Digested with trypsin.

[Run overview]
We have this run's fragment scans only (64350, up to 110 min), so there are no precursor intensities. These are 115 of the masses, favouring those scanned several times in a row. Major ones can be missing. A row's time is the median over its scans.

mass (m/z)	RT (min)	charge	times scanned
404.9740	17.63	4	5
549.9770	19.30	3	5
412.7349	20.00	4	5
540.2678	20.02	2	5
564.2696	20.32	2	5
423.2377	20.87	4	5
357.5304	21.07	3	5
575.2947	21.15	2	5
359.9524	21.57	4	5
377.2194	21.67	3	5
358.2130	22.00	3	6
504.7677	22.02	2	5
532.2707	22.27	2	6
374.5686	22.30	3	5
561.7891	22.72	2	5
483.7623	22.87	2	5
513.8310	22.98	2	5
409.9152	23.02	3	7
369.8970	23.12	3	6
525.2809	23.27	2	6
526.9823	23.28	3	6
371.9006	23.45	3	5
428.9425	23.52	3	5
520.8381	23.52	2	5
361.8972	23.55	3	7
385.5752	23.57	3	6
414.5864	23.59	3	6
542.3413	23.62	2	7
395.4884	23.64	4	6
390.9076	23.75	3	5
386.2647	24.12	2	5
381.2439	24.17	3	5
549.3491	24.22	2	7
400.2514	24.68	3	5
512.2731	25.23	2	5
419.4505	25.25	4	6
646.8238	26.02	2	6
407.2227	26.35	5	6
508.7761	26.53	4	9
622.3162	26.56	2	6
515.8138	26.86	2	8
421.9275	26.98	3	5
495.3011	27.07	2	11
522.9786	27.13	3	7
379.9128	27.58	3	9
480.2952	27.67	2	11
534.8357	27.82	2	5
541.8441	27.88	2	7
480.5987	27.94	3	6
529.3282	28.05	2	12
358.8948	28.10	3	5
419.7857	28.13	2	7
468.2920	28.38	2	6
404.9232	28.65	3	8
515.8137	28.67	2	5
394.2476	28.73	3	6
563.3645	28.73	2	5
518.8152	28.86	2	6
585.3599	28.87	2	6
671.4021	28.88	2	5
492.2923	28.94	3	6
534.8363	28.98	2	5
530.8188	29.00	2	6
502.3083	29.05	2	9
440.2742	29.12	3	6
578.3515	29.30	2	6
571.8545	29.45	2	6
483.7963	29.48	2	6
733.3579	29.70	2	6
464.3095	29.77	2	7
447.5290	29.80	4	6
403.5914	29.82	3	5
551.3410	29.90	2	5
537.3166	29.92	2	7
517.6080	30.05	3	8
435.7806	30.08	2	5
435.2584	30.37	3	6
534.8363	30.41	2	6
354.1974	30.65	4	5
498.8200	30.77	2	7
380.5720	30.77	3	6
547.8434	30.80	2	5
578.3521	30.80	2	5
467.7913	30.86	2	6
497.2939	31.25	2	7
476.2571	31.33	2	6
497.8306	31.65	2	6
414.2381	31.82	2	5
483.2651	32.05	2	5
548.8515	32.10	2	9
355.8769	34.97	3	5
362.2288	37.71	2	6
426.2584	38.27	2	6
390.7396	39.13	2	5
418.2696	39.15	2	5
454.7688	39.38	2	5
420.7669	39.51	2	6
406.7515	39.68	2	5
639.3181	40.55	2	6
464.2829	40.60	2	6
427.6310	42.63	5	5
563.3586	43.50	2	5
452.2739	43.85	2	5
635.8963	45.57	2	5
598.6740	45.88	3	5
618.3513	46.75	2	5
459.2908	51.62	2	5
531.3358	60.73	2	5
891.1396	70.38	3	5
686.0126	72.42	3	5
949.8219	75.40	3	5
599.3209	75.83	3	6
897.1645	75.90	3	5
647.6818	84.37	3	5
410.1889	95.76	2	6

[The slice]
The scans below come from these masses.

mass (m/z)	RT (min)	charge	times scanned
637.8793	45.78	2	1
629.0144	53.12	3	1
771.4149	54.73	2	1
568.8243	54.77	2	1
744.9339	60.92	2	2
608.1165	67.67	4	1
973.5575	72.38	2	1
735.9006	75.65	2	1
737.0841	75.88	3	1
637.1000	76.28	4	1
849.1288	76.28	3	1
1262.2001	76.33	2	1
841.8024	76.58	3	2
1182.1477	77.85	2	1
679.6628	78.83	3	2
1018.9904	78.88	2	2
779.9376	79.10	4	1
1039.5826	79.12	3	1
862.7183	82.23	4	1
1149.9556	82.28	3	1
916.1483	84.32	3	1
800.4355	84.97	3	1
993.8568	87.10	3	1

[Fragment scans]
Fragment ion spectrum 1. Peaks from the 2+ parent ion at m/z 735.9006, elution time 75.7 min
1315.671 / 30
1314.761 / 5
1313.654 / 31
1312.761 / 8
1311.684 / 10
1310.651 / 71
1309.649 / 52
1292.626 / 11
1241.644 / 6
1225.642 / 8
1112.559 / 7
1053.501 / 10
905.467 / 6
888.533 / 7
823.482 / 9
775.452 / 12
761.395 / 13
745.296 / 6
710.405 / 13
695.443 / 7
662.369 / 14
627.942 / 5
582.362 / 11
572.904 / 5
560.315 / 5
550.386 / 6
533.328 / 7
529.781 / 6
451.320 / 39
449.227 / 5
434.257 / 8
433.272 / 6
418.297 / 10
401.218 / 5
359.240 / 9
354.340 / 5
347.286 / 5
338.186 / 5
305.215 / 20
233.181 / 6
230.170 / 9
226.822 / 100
Assignments: y3 +IAR (359.240), y6 +LC[Carbamidomethyl]E (761.395), y8 +YE (1053.501), b1 +[TMTpro]-L (418.297), b3 +YE (710.405), b4 +L (823.482), b6 +C[Carbamidomethyl]E (1112.559), b7 +I (1225.642), intact tag (305.215)
Sequences that fit:
1. [TMTpro]-LYELC[Carbamidomethyl]EIAR | 90%
Probably co-isolated: [TMTpro]-EVELLMK[TMTpro], charge 2, m/z 735.45; its peaks: y1 (451.320), b2 (533.328), y2 (582.362), b3 (662.369), y3 (695.443), b4 (775.452), b5 (888.533)

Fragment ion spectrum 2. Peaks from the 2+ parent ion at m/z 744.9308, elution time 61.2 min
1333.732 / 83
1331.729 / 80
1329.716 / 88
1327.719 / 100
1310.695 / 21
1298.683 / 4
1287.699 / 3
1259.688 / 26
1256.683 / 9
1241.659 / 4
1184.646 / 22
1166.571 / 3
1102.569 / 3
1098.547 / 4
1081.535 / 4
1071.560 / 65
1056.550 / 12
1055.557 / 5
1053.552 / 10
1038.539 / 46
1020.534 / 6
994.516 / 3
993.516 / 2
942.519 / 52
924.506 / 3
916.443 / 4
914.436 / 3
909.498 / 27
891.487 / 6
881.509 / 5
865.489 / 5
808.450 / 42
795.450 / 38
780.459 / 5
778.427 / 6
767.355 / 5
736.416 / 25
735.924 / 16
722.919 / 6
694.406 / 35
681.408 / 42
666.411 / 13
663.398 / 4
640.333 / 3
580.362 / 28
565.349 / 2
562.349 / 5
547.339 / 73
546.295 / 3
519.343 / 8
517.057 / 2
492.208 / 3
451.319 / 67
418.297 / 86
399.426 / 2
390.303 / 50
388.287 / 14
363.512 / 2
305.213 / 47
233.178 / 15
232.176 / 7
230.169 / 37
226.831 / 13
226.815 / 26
Assignments: y1 +K[TMTpro] (451.319), y2 +E (580.362), y3 +T (681.408), y4 +N (795.450), y5 +F (942.519), y6 +E (1071.560), b1 +[TMTpro]-I (418.297), b2 +E (547.339), b3 +F (694.406), b4 +N (808.450), b5 +T (909.498), b6 +E (1038.539), y2-H2O (562.349), y3-H2O (663.398), y4-NH3 (778.427), y5-H2O (924.506), y6-H2O (1053.552), b5-H2O (891.487), b6-H2O (1020.534), a1 (390.303), a2 (519.343), a3 (666.411), a4 (780.459), a5 (881.509), precursor-H2O++ (735.924), precursor-NH3++ (736.416), internal-EFNT (492.208), intact tag (305.213)
Sequences that fit:
1. [TMTpro]-IEFNTEK[TMTpro] | 99%

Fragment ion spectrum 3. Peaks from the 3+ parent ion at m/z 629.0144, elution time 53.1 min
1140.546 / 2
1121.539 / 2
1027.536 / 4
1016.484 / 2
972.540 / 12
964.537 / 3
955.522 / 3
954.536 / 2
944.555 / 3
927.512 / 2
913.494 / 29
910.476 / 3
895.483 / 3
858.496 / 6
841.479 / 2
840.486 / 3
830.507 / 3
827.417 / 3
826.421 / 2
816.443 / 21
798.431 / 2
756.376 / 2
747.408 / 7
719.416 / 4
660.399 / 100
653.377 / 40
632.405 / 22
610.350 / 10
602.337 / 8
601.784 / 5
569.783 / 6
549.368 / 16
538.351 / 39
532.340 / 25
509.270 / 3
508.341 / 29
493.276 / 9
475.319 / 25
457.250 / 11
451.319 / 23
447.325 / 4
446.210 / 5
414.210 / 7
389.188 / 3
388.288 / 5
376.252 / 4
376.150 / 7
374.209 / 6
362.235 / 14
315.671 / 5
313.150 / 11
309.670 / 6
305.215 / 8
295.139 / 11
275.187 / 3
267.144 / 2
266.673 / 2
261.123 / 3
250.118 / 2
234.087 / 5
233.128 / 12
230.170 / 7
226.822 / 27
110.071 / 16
Assignments: y1 +K[TMTpro] (451.319), y2 +S (538.351), y3 +D (653.377), y4 +Y (816.443), y5 +P (913.494), y5++ (457.250), y6 +N (1027.536), b1 +[TMTpro]-G (362.235), b2 +L (475.319), b3 +G (532.340), b4 +Q (660.399), b6 +PT (858.496), b7 +N (972.540), y4-H2O (798.431), y5-H2O (895.483), b6-H2O (840.486), b6-NH3 (841.479), b7-H2O (954.536), b7-NH3 (955.522), a2 (447.325), a4 (632.405), a6 (830.507), internal-PY-CO (233.128), internal-PY (261.123), internal-PTN-H2O (295.139), internal-PTN (313.150), internal-PYD (376.150), intact tag (305.215)
Sequences that fit:
1. [TMTpro]-GLGQPTNPYDSK[TMTpro] | 99%

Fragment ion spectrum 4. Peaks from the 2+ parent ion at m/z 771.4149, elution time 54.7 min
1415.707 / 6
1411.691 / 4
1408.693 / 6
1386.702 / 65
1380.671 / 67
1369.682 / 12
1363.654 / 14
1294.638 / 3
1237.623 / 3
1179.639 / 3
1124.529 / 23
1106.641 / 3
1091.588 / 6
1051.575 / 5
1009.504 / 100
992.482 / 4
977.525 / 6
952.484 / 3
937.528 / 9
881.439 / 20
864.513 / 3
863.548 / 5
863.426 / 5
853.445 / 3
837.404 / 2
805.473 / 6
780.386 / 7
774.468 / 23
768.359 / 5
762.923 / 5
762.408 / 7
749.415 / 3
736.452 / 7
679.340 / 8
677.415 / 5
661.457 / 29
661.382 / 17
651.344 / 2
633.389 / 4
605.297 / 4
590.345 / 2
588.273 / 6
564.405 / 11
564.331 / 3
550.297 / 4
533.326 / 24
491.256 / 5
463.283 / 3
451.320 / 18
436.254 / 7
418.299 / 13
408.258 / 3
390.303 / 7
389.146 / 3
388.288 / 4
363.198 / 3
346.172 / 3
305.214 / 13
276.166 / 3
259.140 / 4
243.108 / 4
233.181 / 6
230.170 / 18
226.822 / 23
Assignments: y2 +TR (276.166), y3 +S (363.198), y4 +Q (491.256), y5 +N (605.297), y6 +Y (768.359), y7 +L (881.439), y8 +A (952.484), y9 +G (1009.504), y10 +D (1124.529), b1 +[TMTpro]-L (418.299), b2 +D (533.326), b3 +G (590.345), b4 +A (661.382), b5 +L (774.468), b6 +Y (937.528), b7 +N (1051.575), b8 +Q (1179.639), y2-NH3 (259.140), y3-NH3 (346.172), y5-NH3 (588.273), y7-H2O (863.426), y9-NH3 (992.482), a1 (390.303), a4 (633.389), precursor-H2O++ (762.408), internal-NQ (243.108), intact tag (305.214)
Sequences that fit:
1. [TMTpro]-LDGALYNQSTR | 99%
Probably co-isolated: [TMTpro]-GTTLQGDLK[TMTpro], charge 2, m/z 770.96; its peaks: y1 (451.320), b2 (463.283), b3 (564.331), y2 (564.405), b4 (677.415), y4 (736.452), b5 (805.473), y5 (864.513), b7 (977.525)

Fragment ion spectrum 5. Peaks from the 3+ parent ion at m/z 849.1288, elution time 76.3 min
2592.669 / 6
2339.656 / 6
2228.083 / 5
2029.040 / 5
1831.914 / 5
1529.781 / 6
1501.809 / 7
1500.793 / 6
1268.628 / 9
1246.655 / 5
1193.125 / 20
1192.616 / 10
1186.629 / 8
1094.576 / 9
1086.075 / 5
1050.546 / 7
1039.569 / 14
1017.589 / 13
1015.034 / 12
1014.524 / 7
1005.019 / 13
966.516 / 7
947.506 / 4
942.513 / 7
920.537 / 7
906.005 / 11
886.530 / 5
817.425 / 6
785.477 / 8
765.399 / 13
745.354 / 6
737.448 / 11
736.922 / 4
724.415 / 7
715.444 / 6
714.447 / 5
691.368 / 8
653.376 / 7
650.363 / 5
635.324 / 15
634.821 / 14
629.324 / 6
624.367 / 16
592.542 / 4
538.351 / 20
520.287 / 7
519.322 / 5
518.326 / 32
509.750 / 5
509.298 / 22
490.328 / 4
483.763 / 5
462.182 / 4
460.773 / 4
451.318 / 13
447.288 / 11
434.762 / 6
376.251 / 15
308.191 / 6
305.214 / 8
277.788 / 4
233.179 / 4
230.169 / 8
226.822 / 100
Assignments: no assignments
Sequences that fit: unassigned

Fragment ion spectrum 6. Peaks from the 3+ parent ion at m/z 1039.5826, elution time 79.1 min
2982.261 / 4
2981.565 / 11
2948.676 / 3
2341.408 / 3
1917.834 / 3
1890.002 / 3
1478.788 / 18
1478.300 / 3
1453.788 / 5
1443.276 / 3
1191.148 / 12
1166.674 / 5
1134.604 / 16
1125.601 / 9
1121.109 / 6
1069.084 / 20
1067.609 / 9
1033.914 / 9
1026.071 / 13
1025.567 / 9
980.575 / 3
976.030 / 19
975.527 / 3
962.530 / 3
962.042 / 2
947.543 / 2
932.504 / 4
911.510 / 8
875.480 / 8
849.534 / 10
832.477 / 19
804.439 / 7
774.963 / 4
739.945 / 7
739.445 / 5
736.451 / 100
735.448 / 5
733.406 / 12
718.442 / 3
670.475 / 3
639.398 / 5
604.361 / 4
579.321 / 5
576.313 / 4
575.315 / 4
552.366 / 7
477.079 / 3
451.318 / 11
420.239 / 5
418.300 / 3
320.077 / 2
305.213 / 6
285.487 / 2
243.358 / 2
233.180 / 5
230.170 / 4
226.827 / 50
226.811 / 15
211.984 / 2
Assignments: y1 +K[TMTpro] (451.318), y2 +T (552.366), y3 +S (639.398), y4 +P (736.451), y5 +I (849.534), y6 +M (980.575), y7 +S (1067.609), y8 +V (1166.674), y11 +SAE (1453.788), b1 +[TMTpro]-D (420.239), b3 +AL (604.361), b4 +E (733.406), b5 +A (804.439), b6 +A (875.480), b7 +G (932.504), b9++ +LK[TMTpro] (739.445), b10++ +A (774.963), b11++ +D (832.477), b13++ +SA (911.510), b14++ +E (976.030), b15++ +V (1025.567), b16++ +S (1069.084), b17++ +M (1134.604), b18++ +I (1191.148), y4-H2O (718.442), b17-H2O++ (1125.601), precursor-NH3+++ (1033.914), intact tag (305.213), b9++ M+1 (739.945), b15++ M+1 (1026.071)
Sequences that fit:
1. [TMTpro]-DALEAAGLK[TMTpro]ADSAEVSMIPSTK[TMTpro] | 99%

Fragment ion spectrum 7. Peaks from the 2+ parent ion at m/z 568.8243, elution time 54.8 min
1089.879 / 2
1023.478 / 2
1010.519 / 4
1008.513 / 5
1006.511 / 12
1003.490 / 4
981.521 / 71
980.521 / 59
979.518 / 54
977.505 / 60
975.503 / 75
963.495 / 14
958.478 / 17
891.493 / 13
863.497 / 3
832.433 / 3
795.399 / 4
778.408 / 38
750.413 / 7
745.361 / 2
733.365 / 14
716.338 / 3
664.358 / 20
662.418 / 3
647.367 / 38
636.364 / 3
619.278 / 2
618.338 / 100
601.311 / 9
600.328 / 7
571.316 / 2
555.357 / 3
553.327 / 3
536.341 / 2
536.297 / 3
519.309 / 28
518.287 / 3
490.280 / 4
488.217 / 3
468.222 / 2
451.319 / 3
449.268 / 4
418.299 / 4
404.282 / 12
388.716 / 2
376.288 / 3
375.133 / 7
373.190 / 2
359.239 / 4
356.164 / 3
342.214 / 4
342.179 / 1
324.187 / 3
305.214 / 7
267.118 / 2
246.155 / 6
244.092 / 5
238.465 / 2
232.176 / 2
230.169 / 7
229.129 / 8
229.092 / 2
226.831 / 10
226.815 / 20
Assignments: y2 +AR (246.155), y3 +L (359.239), y4 +M (490.280), y5 +Q (618.338), y6 +D (733.365), b1 +[TMTpro]-V (404.282), b2 +D (519.309), b3 +Q (647.367), b4 +M (778.408), b5 +L (891.493), y2-NH3 (229.129), y3-NH3 (342.214), y5-NH3 (601.311), y6-NH3 (716.338), a1 (376.288), a4 (750.413), a5 (863.497), internal-QML (373.190), internal-DQM (375.133), internal-DQML (488.217), intact tag (305.214)
Sequences that fit:
1. [TMTpro]-VDQMLAR | 99%

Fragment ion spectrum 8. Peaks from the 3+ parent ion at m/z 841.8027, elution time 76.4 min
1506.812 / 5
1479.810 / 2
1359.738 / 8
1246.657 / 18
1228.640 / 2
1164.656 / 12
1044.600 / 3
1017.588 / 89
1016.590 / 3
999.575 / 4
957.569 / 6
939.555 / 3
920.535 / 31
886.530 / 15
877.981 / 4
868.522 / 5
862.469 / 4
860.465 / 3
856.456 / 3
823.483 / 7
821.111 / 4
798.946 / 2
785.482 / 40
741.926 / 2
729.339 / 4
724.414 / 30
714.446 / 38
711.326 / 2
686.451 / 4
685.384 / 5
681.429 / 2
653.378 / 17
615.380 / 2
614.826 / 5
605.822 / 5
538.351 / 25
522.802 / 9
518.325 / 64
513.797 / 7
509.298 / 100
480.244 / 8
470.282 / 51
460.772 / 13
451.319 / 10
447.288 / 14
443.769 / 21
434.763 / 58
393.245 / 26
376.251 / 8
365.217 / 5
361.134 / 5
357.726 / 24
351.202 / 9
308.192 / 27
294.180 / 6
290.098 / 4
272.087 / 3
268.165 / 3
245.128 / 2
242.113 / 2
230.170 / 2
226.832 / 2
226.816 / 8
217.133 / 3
Assignments: y1 +K[TMTpro] (451.319), y2 +S (538.351), y3 +D (653.378), y4 +A (724.414), y5 +V (823.483), y6 +P (920.535), y6++ (460.772), y7 +P (1017.588), y7++ (509.298), y8 +F (1164.656), y11 +SDI (1479.810), b1 +[TMTpro]-A (376.251), b2 +A (447.288), b3 +A (518.325), b4 +P (615.380), b5 +V (714.446), b6 +A (785.482), b7 +T (886.530), b8 +A (957.569), b9 +S (1044.600), b11 +SD (1246.657), b12 +I (1359.738), b13 +F (1506.812), y7-H2O (999.575), b7-H2O (868.522), b8-H2O (939.555), b11-H2O (1228.640), a5 (686.451), internal-FP-CO (217.133), internal-FP (245.128), internal-APV (268.165), internal-SSD-H2O (272.087), internal-SSD (290.098), internal-PPV (294.180), internal-ASSD (361.134), internal-PPVA (365.217), internal-PPVAD (480.244)
Sequences that fit:
1. [TMTpro]-AAAPVATASSDIFPPVADSK[TMTpro] | 99%

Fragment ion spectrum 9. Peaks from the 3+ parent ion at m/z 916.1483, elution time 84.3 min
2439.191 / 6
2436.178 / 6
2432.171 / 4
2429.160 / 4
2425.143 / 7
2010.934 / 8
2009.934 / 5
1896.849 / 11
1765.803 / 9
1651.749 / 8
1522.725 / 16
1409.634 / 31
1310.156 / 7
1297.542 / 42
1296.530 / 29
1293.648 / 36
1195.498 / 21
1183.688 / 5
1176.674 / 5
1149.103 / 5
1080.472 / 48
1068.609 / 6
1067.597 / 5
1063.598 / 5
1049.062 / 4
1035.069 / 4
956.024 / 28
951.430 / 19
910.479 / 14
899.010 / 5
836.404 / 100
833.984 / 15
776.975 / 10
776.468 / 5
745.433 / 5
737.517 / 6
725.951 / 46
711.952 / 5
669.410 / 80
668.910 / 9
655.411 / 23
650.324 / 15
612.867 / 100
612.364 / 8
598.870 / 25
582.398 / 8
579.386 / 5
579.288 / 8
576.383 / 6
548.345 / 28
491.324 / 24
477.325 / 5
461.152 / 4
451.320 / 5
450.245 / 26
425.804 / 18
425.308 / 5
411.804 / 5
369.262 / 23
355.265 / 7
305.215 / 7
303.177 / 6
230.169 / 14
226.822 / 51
Assignments: y2 +QR (303.177), y3 +F (450.245), y4 +E (579.288), y5 +A (650.324), y6 +W (836.404), y7 +D (951.430), y8 +E (1080.472), y9 +D (1195.498), y11 +IT (1409.634), y12 +L (1522.725), y13 +E (1651.749), y14 +N (1765.803), y15 +M (1896.849), y16 +I (2009.934), b1 +[TMTpro]-K[TMTpro] (737.517), b1++ (369.262), b2++ +I (425.804), b3++ +M (491.324), b4++ +N (548.345), b5++ +E (612.867), b6++ +L (669.410), b7++ +I (725.951), b8++ +T (776.468), b9++ +D (833.984), b11++ +ED (956.024), b12++ +W (1049.062), b14++ +AE (1149.103), precursor-NH3+++ (910.479), internal-TDED (461.152), intact tag (305.215), y16 M+1 (2010.934)
Sequences that fit:
1. [TMTpro]-K[TMTpro]IMNELITDEDWAEFQR | 99%

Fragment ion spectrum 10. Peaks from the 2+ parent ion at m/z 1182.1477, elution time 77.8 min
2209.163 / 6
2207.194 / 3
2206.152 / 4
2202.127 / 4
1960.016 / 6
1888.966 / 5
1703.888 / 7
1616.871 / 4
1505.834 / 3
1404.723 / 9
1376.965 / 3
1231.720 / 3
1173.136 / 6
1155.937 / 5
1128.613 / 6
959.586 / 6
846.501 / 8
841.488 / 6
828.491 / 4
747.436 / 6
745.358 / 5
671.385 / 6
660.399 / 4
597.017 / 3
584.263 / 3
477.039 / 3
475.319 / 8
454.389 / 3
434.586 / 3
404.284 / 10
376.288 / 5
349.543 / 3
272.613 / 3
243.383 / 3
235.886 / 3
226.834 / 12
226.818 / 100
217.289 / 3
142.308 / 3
Assignments: y6 (671.385), y8 +GL (841.488), y11 +GTE (1128.613), y13 +FE (1404.723), y15 +VI (1616.871), y16 +S (1703.888), y18 +GQ (1888.966), y19 +A (1960.016), b1 +[TMTpro]-V (404.284), b2 +A (475.319), b4 +GQ (660.399), b5 +S (747.436), b6 +V (846.501), b7 +I (959.586), b6-H2O (828.491), a1 (376.288), precursor-H2O++ (1173.136)
Sequences that fit:
1. [TMTpro]-VAGQSVIFEGTEGLPAQISR | 90%

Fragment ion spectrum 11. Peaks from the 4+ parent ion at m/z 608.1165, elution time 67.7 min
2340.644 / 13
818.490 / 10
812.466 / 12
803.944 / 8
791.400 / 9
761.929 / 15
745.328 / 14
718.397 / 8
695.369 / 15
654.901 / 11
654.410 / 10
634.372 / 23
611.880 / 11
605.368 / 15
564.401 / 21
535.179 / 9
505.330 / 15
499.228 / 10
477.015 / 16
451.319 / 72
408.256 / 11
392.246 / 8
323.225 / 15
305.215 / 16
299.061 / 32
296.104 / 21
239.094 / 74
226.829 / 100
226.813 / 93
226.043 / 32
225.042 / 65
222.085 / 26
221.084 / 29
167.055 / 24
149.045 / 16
Assignments: y1 +K[TMTpro] (451.319), y2 +L (564.401), b1 +[TMTpro]-S (392.246), b2 +L (505.330), b3 +E (634.372), b6++ +VGK[TMTpro] (611.880), b10++ (812.466), b10-NH3++ (803.944), intact tag (305.215)
Sequences that fit:
1. [TMTpro]-SLEVGK[TMTpro]NGETLELK[TMTpro] | 99%

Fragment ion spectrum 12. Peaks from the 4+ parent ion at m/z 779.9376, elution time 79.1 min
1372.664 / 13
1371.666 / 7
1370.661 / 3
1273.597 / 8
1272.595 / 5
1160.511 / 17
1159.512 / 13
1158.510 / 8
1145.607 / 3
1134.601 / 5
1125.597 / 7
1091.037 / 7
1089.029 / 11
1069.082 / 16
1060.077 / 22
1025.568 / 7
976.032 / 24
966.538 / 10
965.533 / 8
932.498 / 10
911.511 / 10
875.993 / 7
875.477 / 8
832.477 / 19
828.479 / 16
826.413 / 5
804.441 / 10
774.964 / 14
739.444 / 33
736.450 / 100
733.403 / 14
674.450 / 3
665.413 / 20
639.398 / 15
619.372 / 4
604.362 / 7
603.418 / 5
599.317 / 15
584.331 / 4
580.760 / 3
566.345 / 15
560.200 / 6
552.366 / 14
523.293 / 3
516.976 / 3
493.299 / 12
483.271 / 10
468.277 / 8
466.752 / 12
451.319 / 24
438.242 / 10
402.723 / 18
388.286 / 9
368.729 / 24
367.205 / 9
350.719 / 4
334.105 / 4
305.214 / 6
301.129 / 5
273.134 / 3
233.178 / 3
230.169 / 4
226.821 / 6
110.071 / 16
The same neutral mass as scan 6, in a different charge state and at about the same time. Shared peaks include scan 6's b14++, b15++, b16++, b17++, y1, y2, y3 and y4.
Assignments: y1 +K[TMTpro] (451.319), y2 +T (552.366), y3 +S (639.398), y4 +P (736.450), y4++ (368.729), b3 +[TMTpro]-DAL (604.362), b4 +E (733.403), b5 +A (804.441), b6 +A (875.477), b7 +G (932.498), b9++ +LK[TMTpro] (739.444), b10++ +A (774.964), b11++ +D (832.477), b12++ +S (875.993), b13++ +A (911.511), b14++ +E (976.032), b15++ +V (1025.568), b16++ +S (1069.082), b17++ +M (1134.601), b16-H2O++ (1060.077), b17-H2O++ (1125.597), internal-GLK[TMTpro] (603.418), internal-K[TMTpro]AD (619.372), internal-AGLK[TMTpro] (674.450), intact tag (305.214)
Sequences that fit:
1. [TMTpro]-DALEAAGLK[TMTpro]ADSAEVSMIPSTK[TMTpro] | 99%
Probably co-isolated: [TMTpro]-YMPESMDIVHYVDK[TMTpro], charge 3, m/z 779.07; its peaks: y2 (566.345), b2 (599.317), y3 (665.413), y4 (828.479), y5 (965.533), b7 (1158.510), b9 (1370.661)

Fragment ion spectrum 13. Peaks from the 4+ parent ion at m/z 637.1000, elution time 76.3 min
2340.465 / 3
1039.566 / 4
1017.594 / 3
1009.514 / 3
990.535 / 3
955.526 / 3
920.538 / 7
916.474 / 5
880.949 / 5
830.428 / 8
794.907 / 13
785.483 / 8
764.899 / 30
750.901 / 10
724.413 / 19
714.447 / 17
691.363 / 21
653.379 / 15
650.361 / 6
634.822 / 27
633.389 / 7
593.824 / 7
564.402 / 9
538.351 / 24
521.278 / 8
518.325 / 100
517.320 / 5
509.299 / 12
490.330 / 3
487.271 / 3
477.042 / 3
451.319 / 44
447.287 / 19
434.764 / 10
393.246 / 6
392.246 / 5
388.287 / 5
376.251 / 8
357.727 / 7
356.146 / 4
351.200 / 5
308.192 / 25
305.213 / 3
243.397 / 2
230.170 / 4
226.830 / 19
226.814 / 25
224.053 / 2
Assignments: no assignments
Sequences that fit: unidentified

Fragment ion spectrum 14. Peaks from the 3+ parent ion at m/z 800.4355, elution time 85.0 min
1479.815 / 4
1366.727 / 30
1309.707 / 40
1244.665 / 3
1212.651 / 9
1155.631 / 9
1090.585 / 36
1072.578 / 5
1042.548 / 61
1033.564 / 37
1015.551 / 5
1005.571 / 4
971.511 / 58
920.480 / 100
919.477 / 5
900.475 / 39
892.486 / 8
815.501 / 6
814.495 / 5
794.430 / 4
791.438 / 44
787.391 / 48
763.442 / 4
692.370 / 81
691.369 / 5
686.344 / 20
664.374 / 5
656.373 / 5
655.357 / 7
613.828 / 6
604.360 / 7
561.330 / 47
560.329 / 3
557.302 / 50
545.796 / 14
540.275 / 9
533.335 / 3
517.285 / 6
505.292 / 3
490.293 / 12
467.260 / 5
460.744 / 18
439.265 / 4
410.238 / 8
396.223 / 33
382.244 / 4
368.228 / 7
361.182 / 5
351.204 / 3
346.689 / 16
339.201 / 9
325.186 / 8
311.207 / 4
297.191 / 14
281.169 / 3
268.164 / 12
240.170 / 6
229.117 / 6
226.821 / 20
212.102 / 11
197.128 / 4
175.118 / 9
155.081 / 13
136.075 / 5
Assignments: y1 +R (175.118), y3 +GE (361.182), y5 +PV (557.302), y6 +E (686.344), y7 +T (787.391), y8 +L (900.475), y9 +A (971.511), y10 +A (1042.548), y11 +L (1155.631), y12 +G (1212.651), y13 +P (1309.707), y13++ (655.357), y14 +G (1366.727), y15 +I (1479.815), b2 +[TMTpro]-GQ (490.293), b3 +A (561.330), b4 +M (692.370), b5 +V (791.438), b6 +E (920.480), b7 +I (1033.564), b8 +G (1090.585), b10 +PG (1244.665), y5-NH3 (540.275), b7-H2O (1015.551), b8-H2O (1072.578), a3 (533.335), a4 (664.374), a5 (763.442), a6 (892.486), a7 (1005.571), precursor-H2O+++ (794.430), internal-GP (155.081), internal-PV (197.128), internal-GPG (212.102), internal-VE (229.117), internal-IGP (268.164), internal-IGPG (325.186), internal-PGLA (339.201), internal-PGLAA (410.238)
Sequences that fit:
1. [TMTpro]-GQAMVEIGPGLAALTEPVGER | 99%

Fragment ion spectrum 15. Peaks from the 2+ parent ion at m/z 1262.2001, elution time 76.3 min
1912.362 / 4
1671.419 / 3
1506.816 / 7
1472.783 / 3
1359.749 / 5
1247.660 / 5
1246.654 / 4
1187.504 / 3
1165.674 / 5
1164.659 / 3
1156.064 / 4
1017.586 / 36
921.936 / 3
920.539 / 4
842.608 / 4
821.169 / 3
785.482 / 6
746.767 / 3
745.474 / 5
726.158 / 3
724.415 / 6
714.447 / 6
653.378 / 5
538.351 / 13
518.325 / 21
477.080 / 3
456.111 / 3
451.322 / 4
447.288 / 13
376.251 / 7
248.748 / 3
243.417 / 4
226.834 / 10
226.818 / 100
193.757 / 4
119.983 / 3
The same neutral mass as scan 8, in a different charge state and at about the same time. Shared peaks include that scan's b13, y1, y2, y3, y4, y6, y7 and y8.
Assignments: y1 +K[TMTpro] (451.322), y2 +S (538.351), y3 +D (653.378), y4 +A (724.415), y6 +PV (920.539), y7 +P (1017.586), y8 +F (1164.659), b1 +[TMTpro]-A (376.251), b2 +A (447.288), b3 +A (518.325), b5 +PV (714.447), b6 +A (785.482), b11 (1246.654), b12 +I (1359.749), b13 +F (1506.816), b11 M+1 (1247.660)
Sequences that fit:
1. [TMTpro]-AAAPVATASSDIFPPVADSK[TMTpro] | 99%

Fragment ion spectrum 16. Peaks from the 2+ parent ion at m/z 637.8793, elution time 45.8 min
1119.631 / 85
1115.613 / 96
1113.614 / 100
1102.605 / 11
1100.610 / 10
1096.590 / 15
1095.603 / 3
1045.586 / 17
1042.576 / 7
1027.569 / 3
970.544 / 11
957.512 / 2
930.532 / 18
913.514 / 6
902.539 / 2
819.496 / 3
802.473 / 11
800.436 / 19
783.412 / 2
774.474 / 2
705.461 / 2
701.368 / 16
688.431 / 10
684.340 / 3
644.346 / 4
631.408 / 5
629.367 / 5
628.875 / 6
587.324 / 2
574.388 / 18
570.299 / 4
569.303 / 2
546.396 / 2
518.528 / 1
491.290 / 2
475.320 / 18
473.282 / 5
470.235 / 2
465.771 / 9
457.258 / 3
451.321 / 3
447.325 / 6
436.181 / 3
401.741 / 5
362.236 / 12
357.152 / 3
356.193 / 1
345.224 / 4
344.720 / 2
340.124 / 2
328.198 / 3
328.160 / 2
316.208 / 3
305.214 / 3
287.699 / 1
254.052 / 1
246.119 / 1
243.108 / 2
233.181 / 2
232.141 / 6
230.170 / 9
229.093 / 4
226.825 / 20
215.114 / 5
Assignments: y2 +GR (232.141), y3 +I (345.224), y4 +Q (473.282), y5 +N (587.324), y6 +G (644.346), y7 +G (701.368), y8 +V (800.436), y9 +I (913.514), b1 +[TMTpro]-G (362.236), b2 +I (475.320), b3 +V (574.388), b4 +G (631.408), b5 +G (688.431), b6 +N (802.473), b7 +Q (930.532), y2-NH3 (215.114), y3-NH3 (328.198), y5-NH3 (570.299), y7-NH3 (684.340), y8-NH3 (783.412), a2 (447.325), a3 (546.396), a6 (774.474), a7 (902.539), precursor-H2O++ (628.875), precursor-NH3++ (629.367), internal-GGN (229.093), internal-VGGN (328.160), internal-NQI (356.193), internal-GGNQ (357.152), intact tag (305.214)
Sequences that fit:
1. [TMTpro]-GIVGGNQIGR | 99%

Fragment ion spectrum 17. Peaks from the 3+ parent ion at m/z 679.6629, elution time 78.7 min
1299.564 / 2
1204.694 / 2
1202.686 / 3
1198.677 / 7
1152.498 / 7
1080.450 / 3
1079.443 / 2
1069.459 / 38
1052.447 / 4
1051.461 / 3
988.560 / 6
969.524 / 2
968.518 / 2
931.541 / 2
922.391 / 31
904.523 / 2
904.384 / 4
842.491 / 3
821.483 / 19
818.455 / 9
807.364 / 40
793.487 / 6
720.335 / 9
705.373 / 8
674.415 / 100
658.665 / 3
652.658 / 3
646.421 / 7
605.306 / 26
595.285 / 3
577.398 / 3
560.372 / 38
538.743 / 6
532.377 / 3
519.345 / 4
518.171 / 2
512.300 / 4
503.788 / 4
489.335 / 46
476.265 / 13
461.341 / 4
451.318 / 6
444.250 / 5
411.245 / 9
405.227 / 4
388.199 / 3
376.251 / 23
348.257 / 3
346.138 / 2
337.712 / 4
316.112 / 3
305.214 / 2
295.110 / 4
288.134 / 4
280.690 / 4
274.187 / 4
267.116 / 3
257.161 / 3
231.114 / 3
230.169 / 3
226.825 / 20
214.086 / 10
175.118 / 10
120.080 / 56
Assignments: y1 +R (175.118), y2 +V (274.187), y3 +M (405.227), y4 +A (476.265), y5 +E (605.306), y6 +D (720.335), y7 +S (807.364), y8 +D (922.391), y9 +F (1069.459), b1 +[TMTpro]-A (376.251), b2 +L (489.335), b3 +A (560.372), b4 +N (674.415), b5 +F (821.483), b6 +M[Oxidation] (968.518), y2-NH3 (257.161), y3-NH3 (388.199), y8-H2O (904.384), y10-CH4SO (1152.498), y11-CH4SO (1299.564), b6-CH4SO (904.523), a1 (348.257), a2 (461.341), a3 (532.377), a4 (646.421), a5 (793.487), internal-MV (231.114), internal-FM[Oxidation]-CO (267.116), internal-FM[Oxidation] (295.110), internal-DEA (316.112), imm. F (120.080), intact tag (305.214), b6 M+1 (969.524)
Sequences that fit:
1. [TMTpro]-ALANFM[Oxidation]FDSDEAMVR | 99%

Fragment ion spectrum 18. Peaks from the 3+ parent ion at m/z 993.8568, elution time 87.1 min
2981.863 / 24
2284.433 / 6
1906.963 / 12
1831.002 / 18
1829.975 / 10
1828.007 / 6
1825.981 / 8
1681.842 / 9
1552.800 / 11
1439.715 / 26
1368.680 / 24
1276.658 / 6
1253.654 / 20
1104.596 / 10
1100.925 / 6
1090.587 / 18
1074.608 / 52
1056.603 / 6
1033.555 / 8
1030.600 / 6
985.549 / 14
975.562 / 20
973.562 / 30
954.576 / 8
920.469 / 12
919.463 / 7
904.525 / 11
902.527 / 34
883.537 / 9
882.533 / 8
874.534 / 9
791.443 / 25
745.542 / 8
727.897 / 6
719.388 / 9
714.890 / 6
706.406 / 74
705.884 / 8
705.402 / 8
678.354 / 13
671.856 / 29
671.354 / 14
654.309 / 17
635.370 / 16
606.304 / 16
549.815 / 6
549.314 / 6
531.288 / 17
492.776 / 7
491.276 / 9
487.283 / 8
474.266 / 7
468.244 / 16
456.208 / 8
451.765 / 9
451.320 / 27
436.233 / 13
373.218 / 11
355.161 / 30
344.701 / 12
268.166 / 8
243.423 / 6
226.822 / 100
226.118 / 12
Assignments: y3 +PTR (373.218), y4 +T (474.266), y5 +G (531.288), y6 +F (678.354), y7 +I (791.443), y8 +I (904.525), y9 +A (975.562), y10 +D (1090.587), y11 +Y (1253.654), b3 +[TMTpro]-TQT (635.370), b4 +A (706.406), b6 +PV (902.527), b7 +A (973.562), b8 +T (1074.608), b8-H2O (1056.603), a6 (874.534), internal-APV (268.166), internal-PQE (355.161), internal-TPQE (456.208), internal-PQEL (468.244)
Sequences that fit:
1. [TMTpro]-TQTAPVATPQELANYDAIIFGTPTR | 90%

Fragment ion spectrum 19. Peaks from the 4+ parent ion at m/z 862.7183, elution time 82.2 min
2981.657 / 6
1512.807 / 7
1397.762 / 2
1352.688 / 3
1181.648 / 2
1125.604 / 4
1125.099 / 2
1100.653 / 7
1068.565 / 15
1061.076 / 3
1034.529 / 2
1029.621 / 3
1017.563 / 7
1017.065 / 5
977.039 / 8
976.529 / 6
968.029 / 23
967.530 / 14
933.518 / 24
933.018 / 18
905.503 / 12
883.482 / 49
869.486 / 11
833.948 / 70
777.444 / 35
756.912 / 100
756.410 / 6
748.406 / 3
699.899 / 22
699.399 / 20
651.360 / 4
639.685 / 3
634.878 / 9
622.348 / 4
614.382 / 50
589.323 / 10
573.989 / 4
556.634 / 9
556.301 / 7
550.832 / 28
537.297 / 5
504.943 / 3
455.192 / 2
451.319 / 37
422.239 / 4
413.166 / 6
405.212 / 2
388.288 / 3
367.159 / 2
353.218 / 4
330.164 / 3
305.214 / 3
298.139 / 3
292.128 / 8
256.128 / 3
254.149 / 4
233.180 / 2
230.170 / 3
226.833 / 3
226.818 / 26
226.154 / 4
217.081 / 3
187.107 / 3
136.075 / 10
Assignments: y1 +K[TMTpro] (451.319), y2 +Y (614.382), y3 +Y (777.444), y4 +Q (905.503), y5 +Y (1068.565), y6 +I (1181.648), b3 +[TMTpro]-K[TMTpro]EY (1029.621), b4 +A (1100.653), b4++ (550.832), b6++ +PA (634.878), b7++ +E (699.399), b8 +D (1512.807), b8++ (756.912), b10++ +PG (833.948), b11++ +V (883.482), b12++ +V (933.018), b13++ +S (976.529), b13-H2O++ (967.530), b14-H2O++ (1017.065), b14-NH3++ (1017.563), b15-NH3++ (1061.076), b16-H2O++ (1125.099), internal-VS (187.107), internal-SE (217.081), internal-PGV (254.149), internal-YQ (292.128), internal-PAE (298.139), internal-SEI (330.164), internal-PGVV (353.218), internal-IYQ (405.212), internal-PAED (413.166), internal-YQY (455.192), imm. Y (136.075), intact tag (305.214), b7++ M+1 (699.899), b12++ M+1 (933.518), b13-H2O++ M+1 (968.029), b13++ M+1 (977.039), b16-H2O++ M+1 (1125.604)
Sequences that fit:
1. [TMTpro]-K[TMTpro]EYAPAEDPGVVSVSEIYQYYK[TMTpro] | 99%

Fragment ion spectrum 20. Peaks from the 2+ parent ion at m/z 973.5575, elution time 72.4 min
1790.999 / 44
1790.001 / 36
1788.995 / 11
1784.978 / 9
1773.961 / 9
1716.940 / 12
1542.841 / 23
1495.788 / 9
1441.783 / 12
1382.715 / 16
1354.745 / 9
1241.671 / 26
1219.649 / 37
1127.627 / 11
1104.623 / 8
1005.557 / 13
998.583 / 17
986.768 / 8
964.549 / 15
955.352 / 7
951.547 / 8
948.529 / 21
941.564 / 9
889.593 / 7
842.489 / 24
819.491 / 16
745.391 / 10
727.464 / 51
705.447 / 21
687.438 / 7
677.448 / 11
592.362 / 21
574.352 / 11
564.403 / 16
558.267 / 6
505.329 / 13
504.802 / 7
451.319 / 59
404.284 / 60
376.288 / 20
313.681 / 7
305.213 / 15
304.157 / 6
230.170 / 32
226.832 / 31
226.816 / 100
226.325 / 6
Assignments: y1 +K[TMTpro] (451.319), y2 +L (564.403), y3 +Y (727.464), y4 +D (842.489), y5 +V (941.564), y6 +G (998.583), y7 +E (1127.627), y8 +N (1241.671), y9 +I (1354.745), y10 +S (1441.783), y11 +T (1542.841), b1 +[TMTpro]-V (404.284), b2 +T (505.329), b3 +S (592.362), b4 +I (705.447), b5 +N (819.491), b6 +E (948.529), b7 +G (1005.557), b8 +V (1104.623), b9 +D (1219.649), b10 +Y (1382.715), b11 +L (1495.788), b3-H2O (574.352), b4-H2O (687.438), a1 (376.288), a4 (677.448), precursor-H2O++ (964.549), intact tag (305.213)
Sequences that fit:
1. [TMTpro]-VTSINEGVDYLK[TMTpro] | 99%

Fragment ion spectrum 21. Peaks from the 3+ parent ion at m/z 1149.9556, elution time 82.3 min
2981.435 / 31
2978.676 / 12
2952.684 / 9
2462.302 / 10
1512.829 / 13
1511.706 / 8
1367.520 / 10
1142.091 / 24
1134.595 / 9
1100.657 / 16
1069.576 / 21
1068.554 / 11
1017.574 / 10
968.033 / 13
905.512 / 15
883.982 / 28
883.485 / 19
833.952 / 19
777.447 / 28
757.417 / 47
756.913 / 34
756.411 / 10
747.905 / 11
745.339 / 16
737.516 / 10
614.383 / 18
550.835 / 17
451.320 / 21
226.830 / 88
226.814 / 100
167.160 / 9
The same neutral mass as scan 19, in a different charge state and at about the same time. Recurring here: scan 19's b8++, b10++, b11++, y1, y2, y3, y4 and y5.
Assignments: y1 +K[TMTpro] (451.320), y2 +Y (614.383), y3 +Y (777.447), y4 +Q (905.512), y5 +Y (1068.554), b1 +[TMTpro]-K[TMTpro] (737.516), b4 +EYA (1100.657), b4++ (550.835), b8 (1512.829), b8++ (756.913), b10++ +PG (833.952), b11++ +V (883.485), b15++ (1069.576), b8-H2O++ (747.905), b13-NH3++ (968.033), b8++ M+1 (757.417), b11++ M+1 (883.982)
Sequences that fit:
1. [TMTpro]-K[TMTpro]EYAPAEDPGVVSVSEIYQYYK[TMTpro] | 99%

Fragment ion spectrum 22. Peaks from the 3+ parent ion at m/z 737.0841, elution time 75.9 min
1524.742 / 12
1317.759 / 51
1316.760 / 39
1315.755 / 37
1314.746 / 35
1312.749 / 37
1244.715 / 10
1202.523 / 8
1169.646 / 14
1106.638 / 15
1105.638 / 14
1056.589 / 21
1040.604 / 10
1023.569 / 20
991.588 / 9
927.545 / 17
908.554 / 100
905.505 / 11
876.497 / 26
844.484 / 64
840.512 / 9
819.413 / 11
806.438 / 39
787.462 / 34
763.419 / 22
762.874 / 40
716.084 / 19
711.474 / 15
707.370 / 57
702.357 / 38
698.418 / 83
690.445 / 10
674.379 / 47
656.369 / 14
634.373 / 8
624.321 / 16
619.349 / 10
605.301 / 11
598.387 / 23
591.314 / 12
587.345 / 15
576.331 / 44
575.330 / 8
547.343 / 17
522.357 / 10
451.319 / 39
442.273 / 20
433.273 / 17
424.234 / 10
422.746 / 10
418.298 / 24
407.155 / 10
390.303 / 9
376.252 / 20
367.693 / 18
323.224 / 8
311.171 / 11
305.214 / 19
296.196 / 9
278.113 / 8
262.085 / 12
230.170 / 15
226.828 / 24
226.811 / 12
Assignments: y6 (698.418), y8 +PI (908.554), b1 +[TMTpro]-A (376.252), b2 +G (433.273), b4 +PG (587.345), b5 +S (674.379), b6 +L (787.462), b7 +G (844.484), b9 +PV (1040.604), y9-CH4SO (991.588), y10-CH4SO (1105.638), b5-H2O (656.369), internal-PVV (296.196), internal-PVN (311.171), intact tag (305.214), y10-CH4SO M+1 (1106.638)
Sequences that fit:
1. [TMTpro]-AGPGSLGPVNM[Oxidation]PIPVVIDR | 99%

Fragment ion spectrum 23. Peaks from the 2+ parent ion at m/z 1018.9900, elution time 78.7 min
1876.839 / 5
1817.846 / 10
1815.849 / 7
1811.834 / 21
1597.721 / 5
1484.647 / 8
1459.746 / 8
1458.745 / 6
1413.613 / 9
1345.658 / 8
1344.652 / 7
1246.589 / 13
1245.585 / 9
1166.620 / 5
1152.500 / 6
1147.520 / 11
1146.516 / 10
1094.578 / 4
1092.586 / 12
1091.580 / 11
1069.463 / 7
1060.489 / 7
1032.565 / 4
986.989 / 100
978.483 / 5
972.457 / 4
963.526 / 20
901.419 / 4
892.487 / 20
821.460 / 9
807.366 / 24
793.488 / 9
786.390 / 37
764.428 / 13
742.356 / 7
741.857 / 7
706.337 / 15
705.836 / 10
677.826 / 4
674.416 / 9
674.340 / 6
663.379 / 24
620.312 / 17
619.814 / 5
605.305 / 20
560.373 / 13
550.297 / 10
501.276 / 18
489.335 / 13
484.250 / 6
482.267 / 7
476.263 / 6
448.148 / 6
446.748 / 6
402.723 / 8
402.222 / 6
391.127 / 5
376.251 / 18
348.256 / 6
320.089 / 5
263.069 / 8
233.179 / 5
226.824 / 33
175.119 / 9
Same neutral mass as scan 17, at another charge and at about the same time. Recurring here: scan 17's b2, b3, b4, y1, y4, y5, y7 and y9.
Assignments: y1 +R (175.119), y4 +AMV (476.263), y5 +E (605.305), y7 +SD (807.366), y9 +FD (1069.463), b1 +[TMTpro]-A (376.251), b2 +L (489.335), b3 +A (560.373), b4 +N (674.416), y10-CH4SO (1152.500), y12-CH4SO (1413.613), y13-CH4SO (1484.647), y14-CH4SO (1597.721), b8-CH4SO (1166.620), a1 (348.256), precursor-CH4SO++ (986.989)
Sequences that fit:
1. [TMTpro]-ALANFM[Oxidation]FDSDEAMVR | 99%
Probably co-isolated: [TMTpro]-NMITGAAQM[Oxidation]DGAILVVSSADGPMPQTR, charge 3, m/z 1017.85; its peaks: y4 (501.276), b2 (550.297), b3 (663.379), b4 (764.428), y7 (786.390), b6 (892.487), y8 (901.419), b7 (963.526), y9 (972.457), b8 (1091.580), y11 (1146.516), y12 (1245.585), y13 (1344.652)

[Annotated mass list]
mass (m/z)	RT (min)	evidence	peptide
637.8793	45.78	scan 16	[TMTpro]-GIVGGNQIGR
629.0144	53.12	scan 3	[TMTpro]-GLGQPTNPYDSK[TMTpro]
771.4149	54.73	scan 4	[TMTpro]-LDGALYNQSTR
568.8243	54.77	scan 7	[TMTpro]-VDQMLAR
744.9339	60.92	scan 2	[TMTpro]-IEFNTEK[TMTpro]
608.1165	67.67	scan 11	[TMTpro]-SLEVGK[TMTpro]NGETLELK[TMTpro]
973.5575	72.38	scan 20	[TMTpro]-VTSINEGVDYLK[TMTpro]
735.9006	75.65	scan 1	[TMTpro]-LYELC[Carbamidomethyl]EIAR
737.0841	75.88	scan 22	[TMTpro]-AGPGSLGPVNM[Oxidation]PIPVVIDR
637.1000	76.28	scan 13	unassigned
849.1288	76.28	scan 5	unassigned
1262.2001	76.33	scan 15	[TMTpro]-AAAPVATASSDIFPPVADSK[TMTpro]
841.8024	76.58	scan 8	[TMTpro]-AAAPVATASSDIFPPVADSK[TMTpro]
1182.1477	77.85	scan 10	[TMTpro]-VAGQSVIFEGTEGLPAQISR
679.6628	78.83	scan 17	[TMTpro]-ALANFM[Oxidation]FDSDEAMVR
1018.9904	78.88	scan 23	[TMTpro]-ALANFM[Oxidation]FDSDEAMVR
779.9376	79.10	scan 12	[TMTpro]-DALEAAGLK[TMTpro]ADSAEVSMIPSTK[TMTpro]
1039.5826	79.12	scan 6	[TMTpro]-DALEAAGLK[TMTpro]ADSAEVSMIPSTK[TMTpro]
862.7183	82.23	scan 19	[TMTpro]-K[TMTpro]EYAPAEDPGVVSVSEIYQYYK[TMTpro]
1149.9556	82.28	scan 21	[TMTpro]-K[TMTpro]EYAPAEDPGVVSVSEIYQYYK[TMTpro]
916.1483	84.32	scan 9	[TMTpro]-K[TMTpro]IMNELITDEDWAEFQR
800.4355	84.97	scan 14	[TMTpro]-GQAMVEIGPGLAALTEPVGER
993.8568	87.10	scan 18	[TMTpro]-TQTAPVATPQELANYDAIIFGTPTR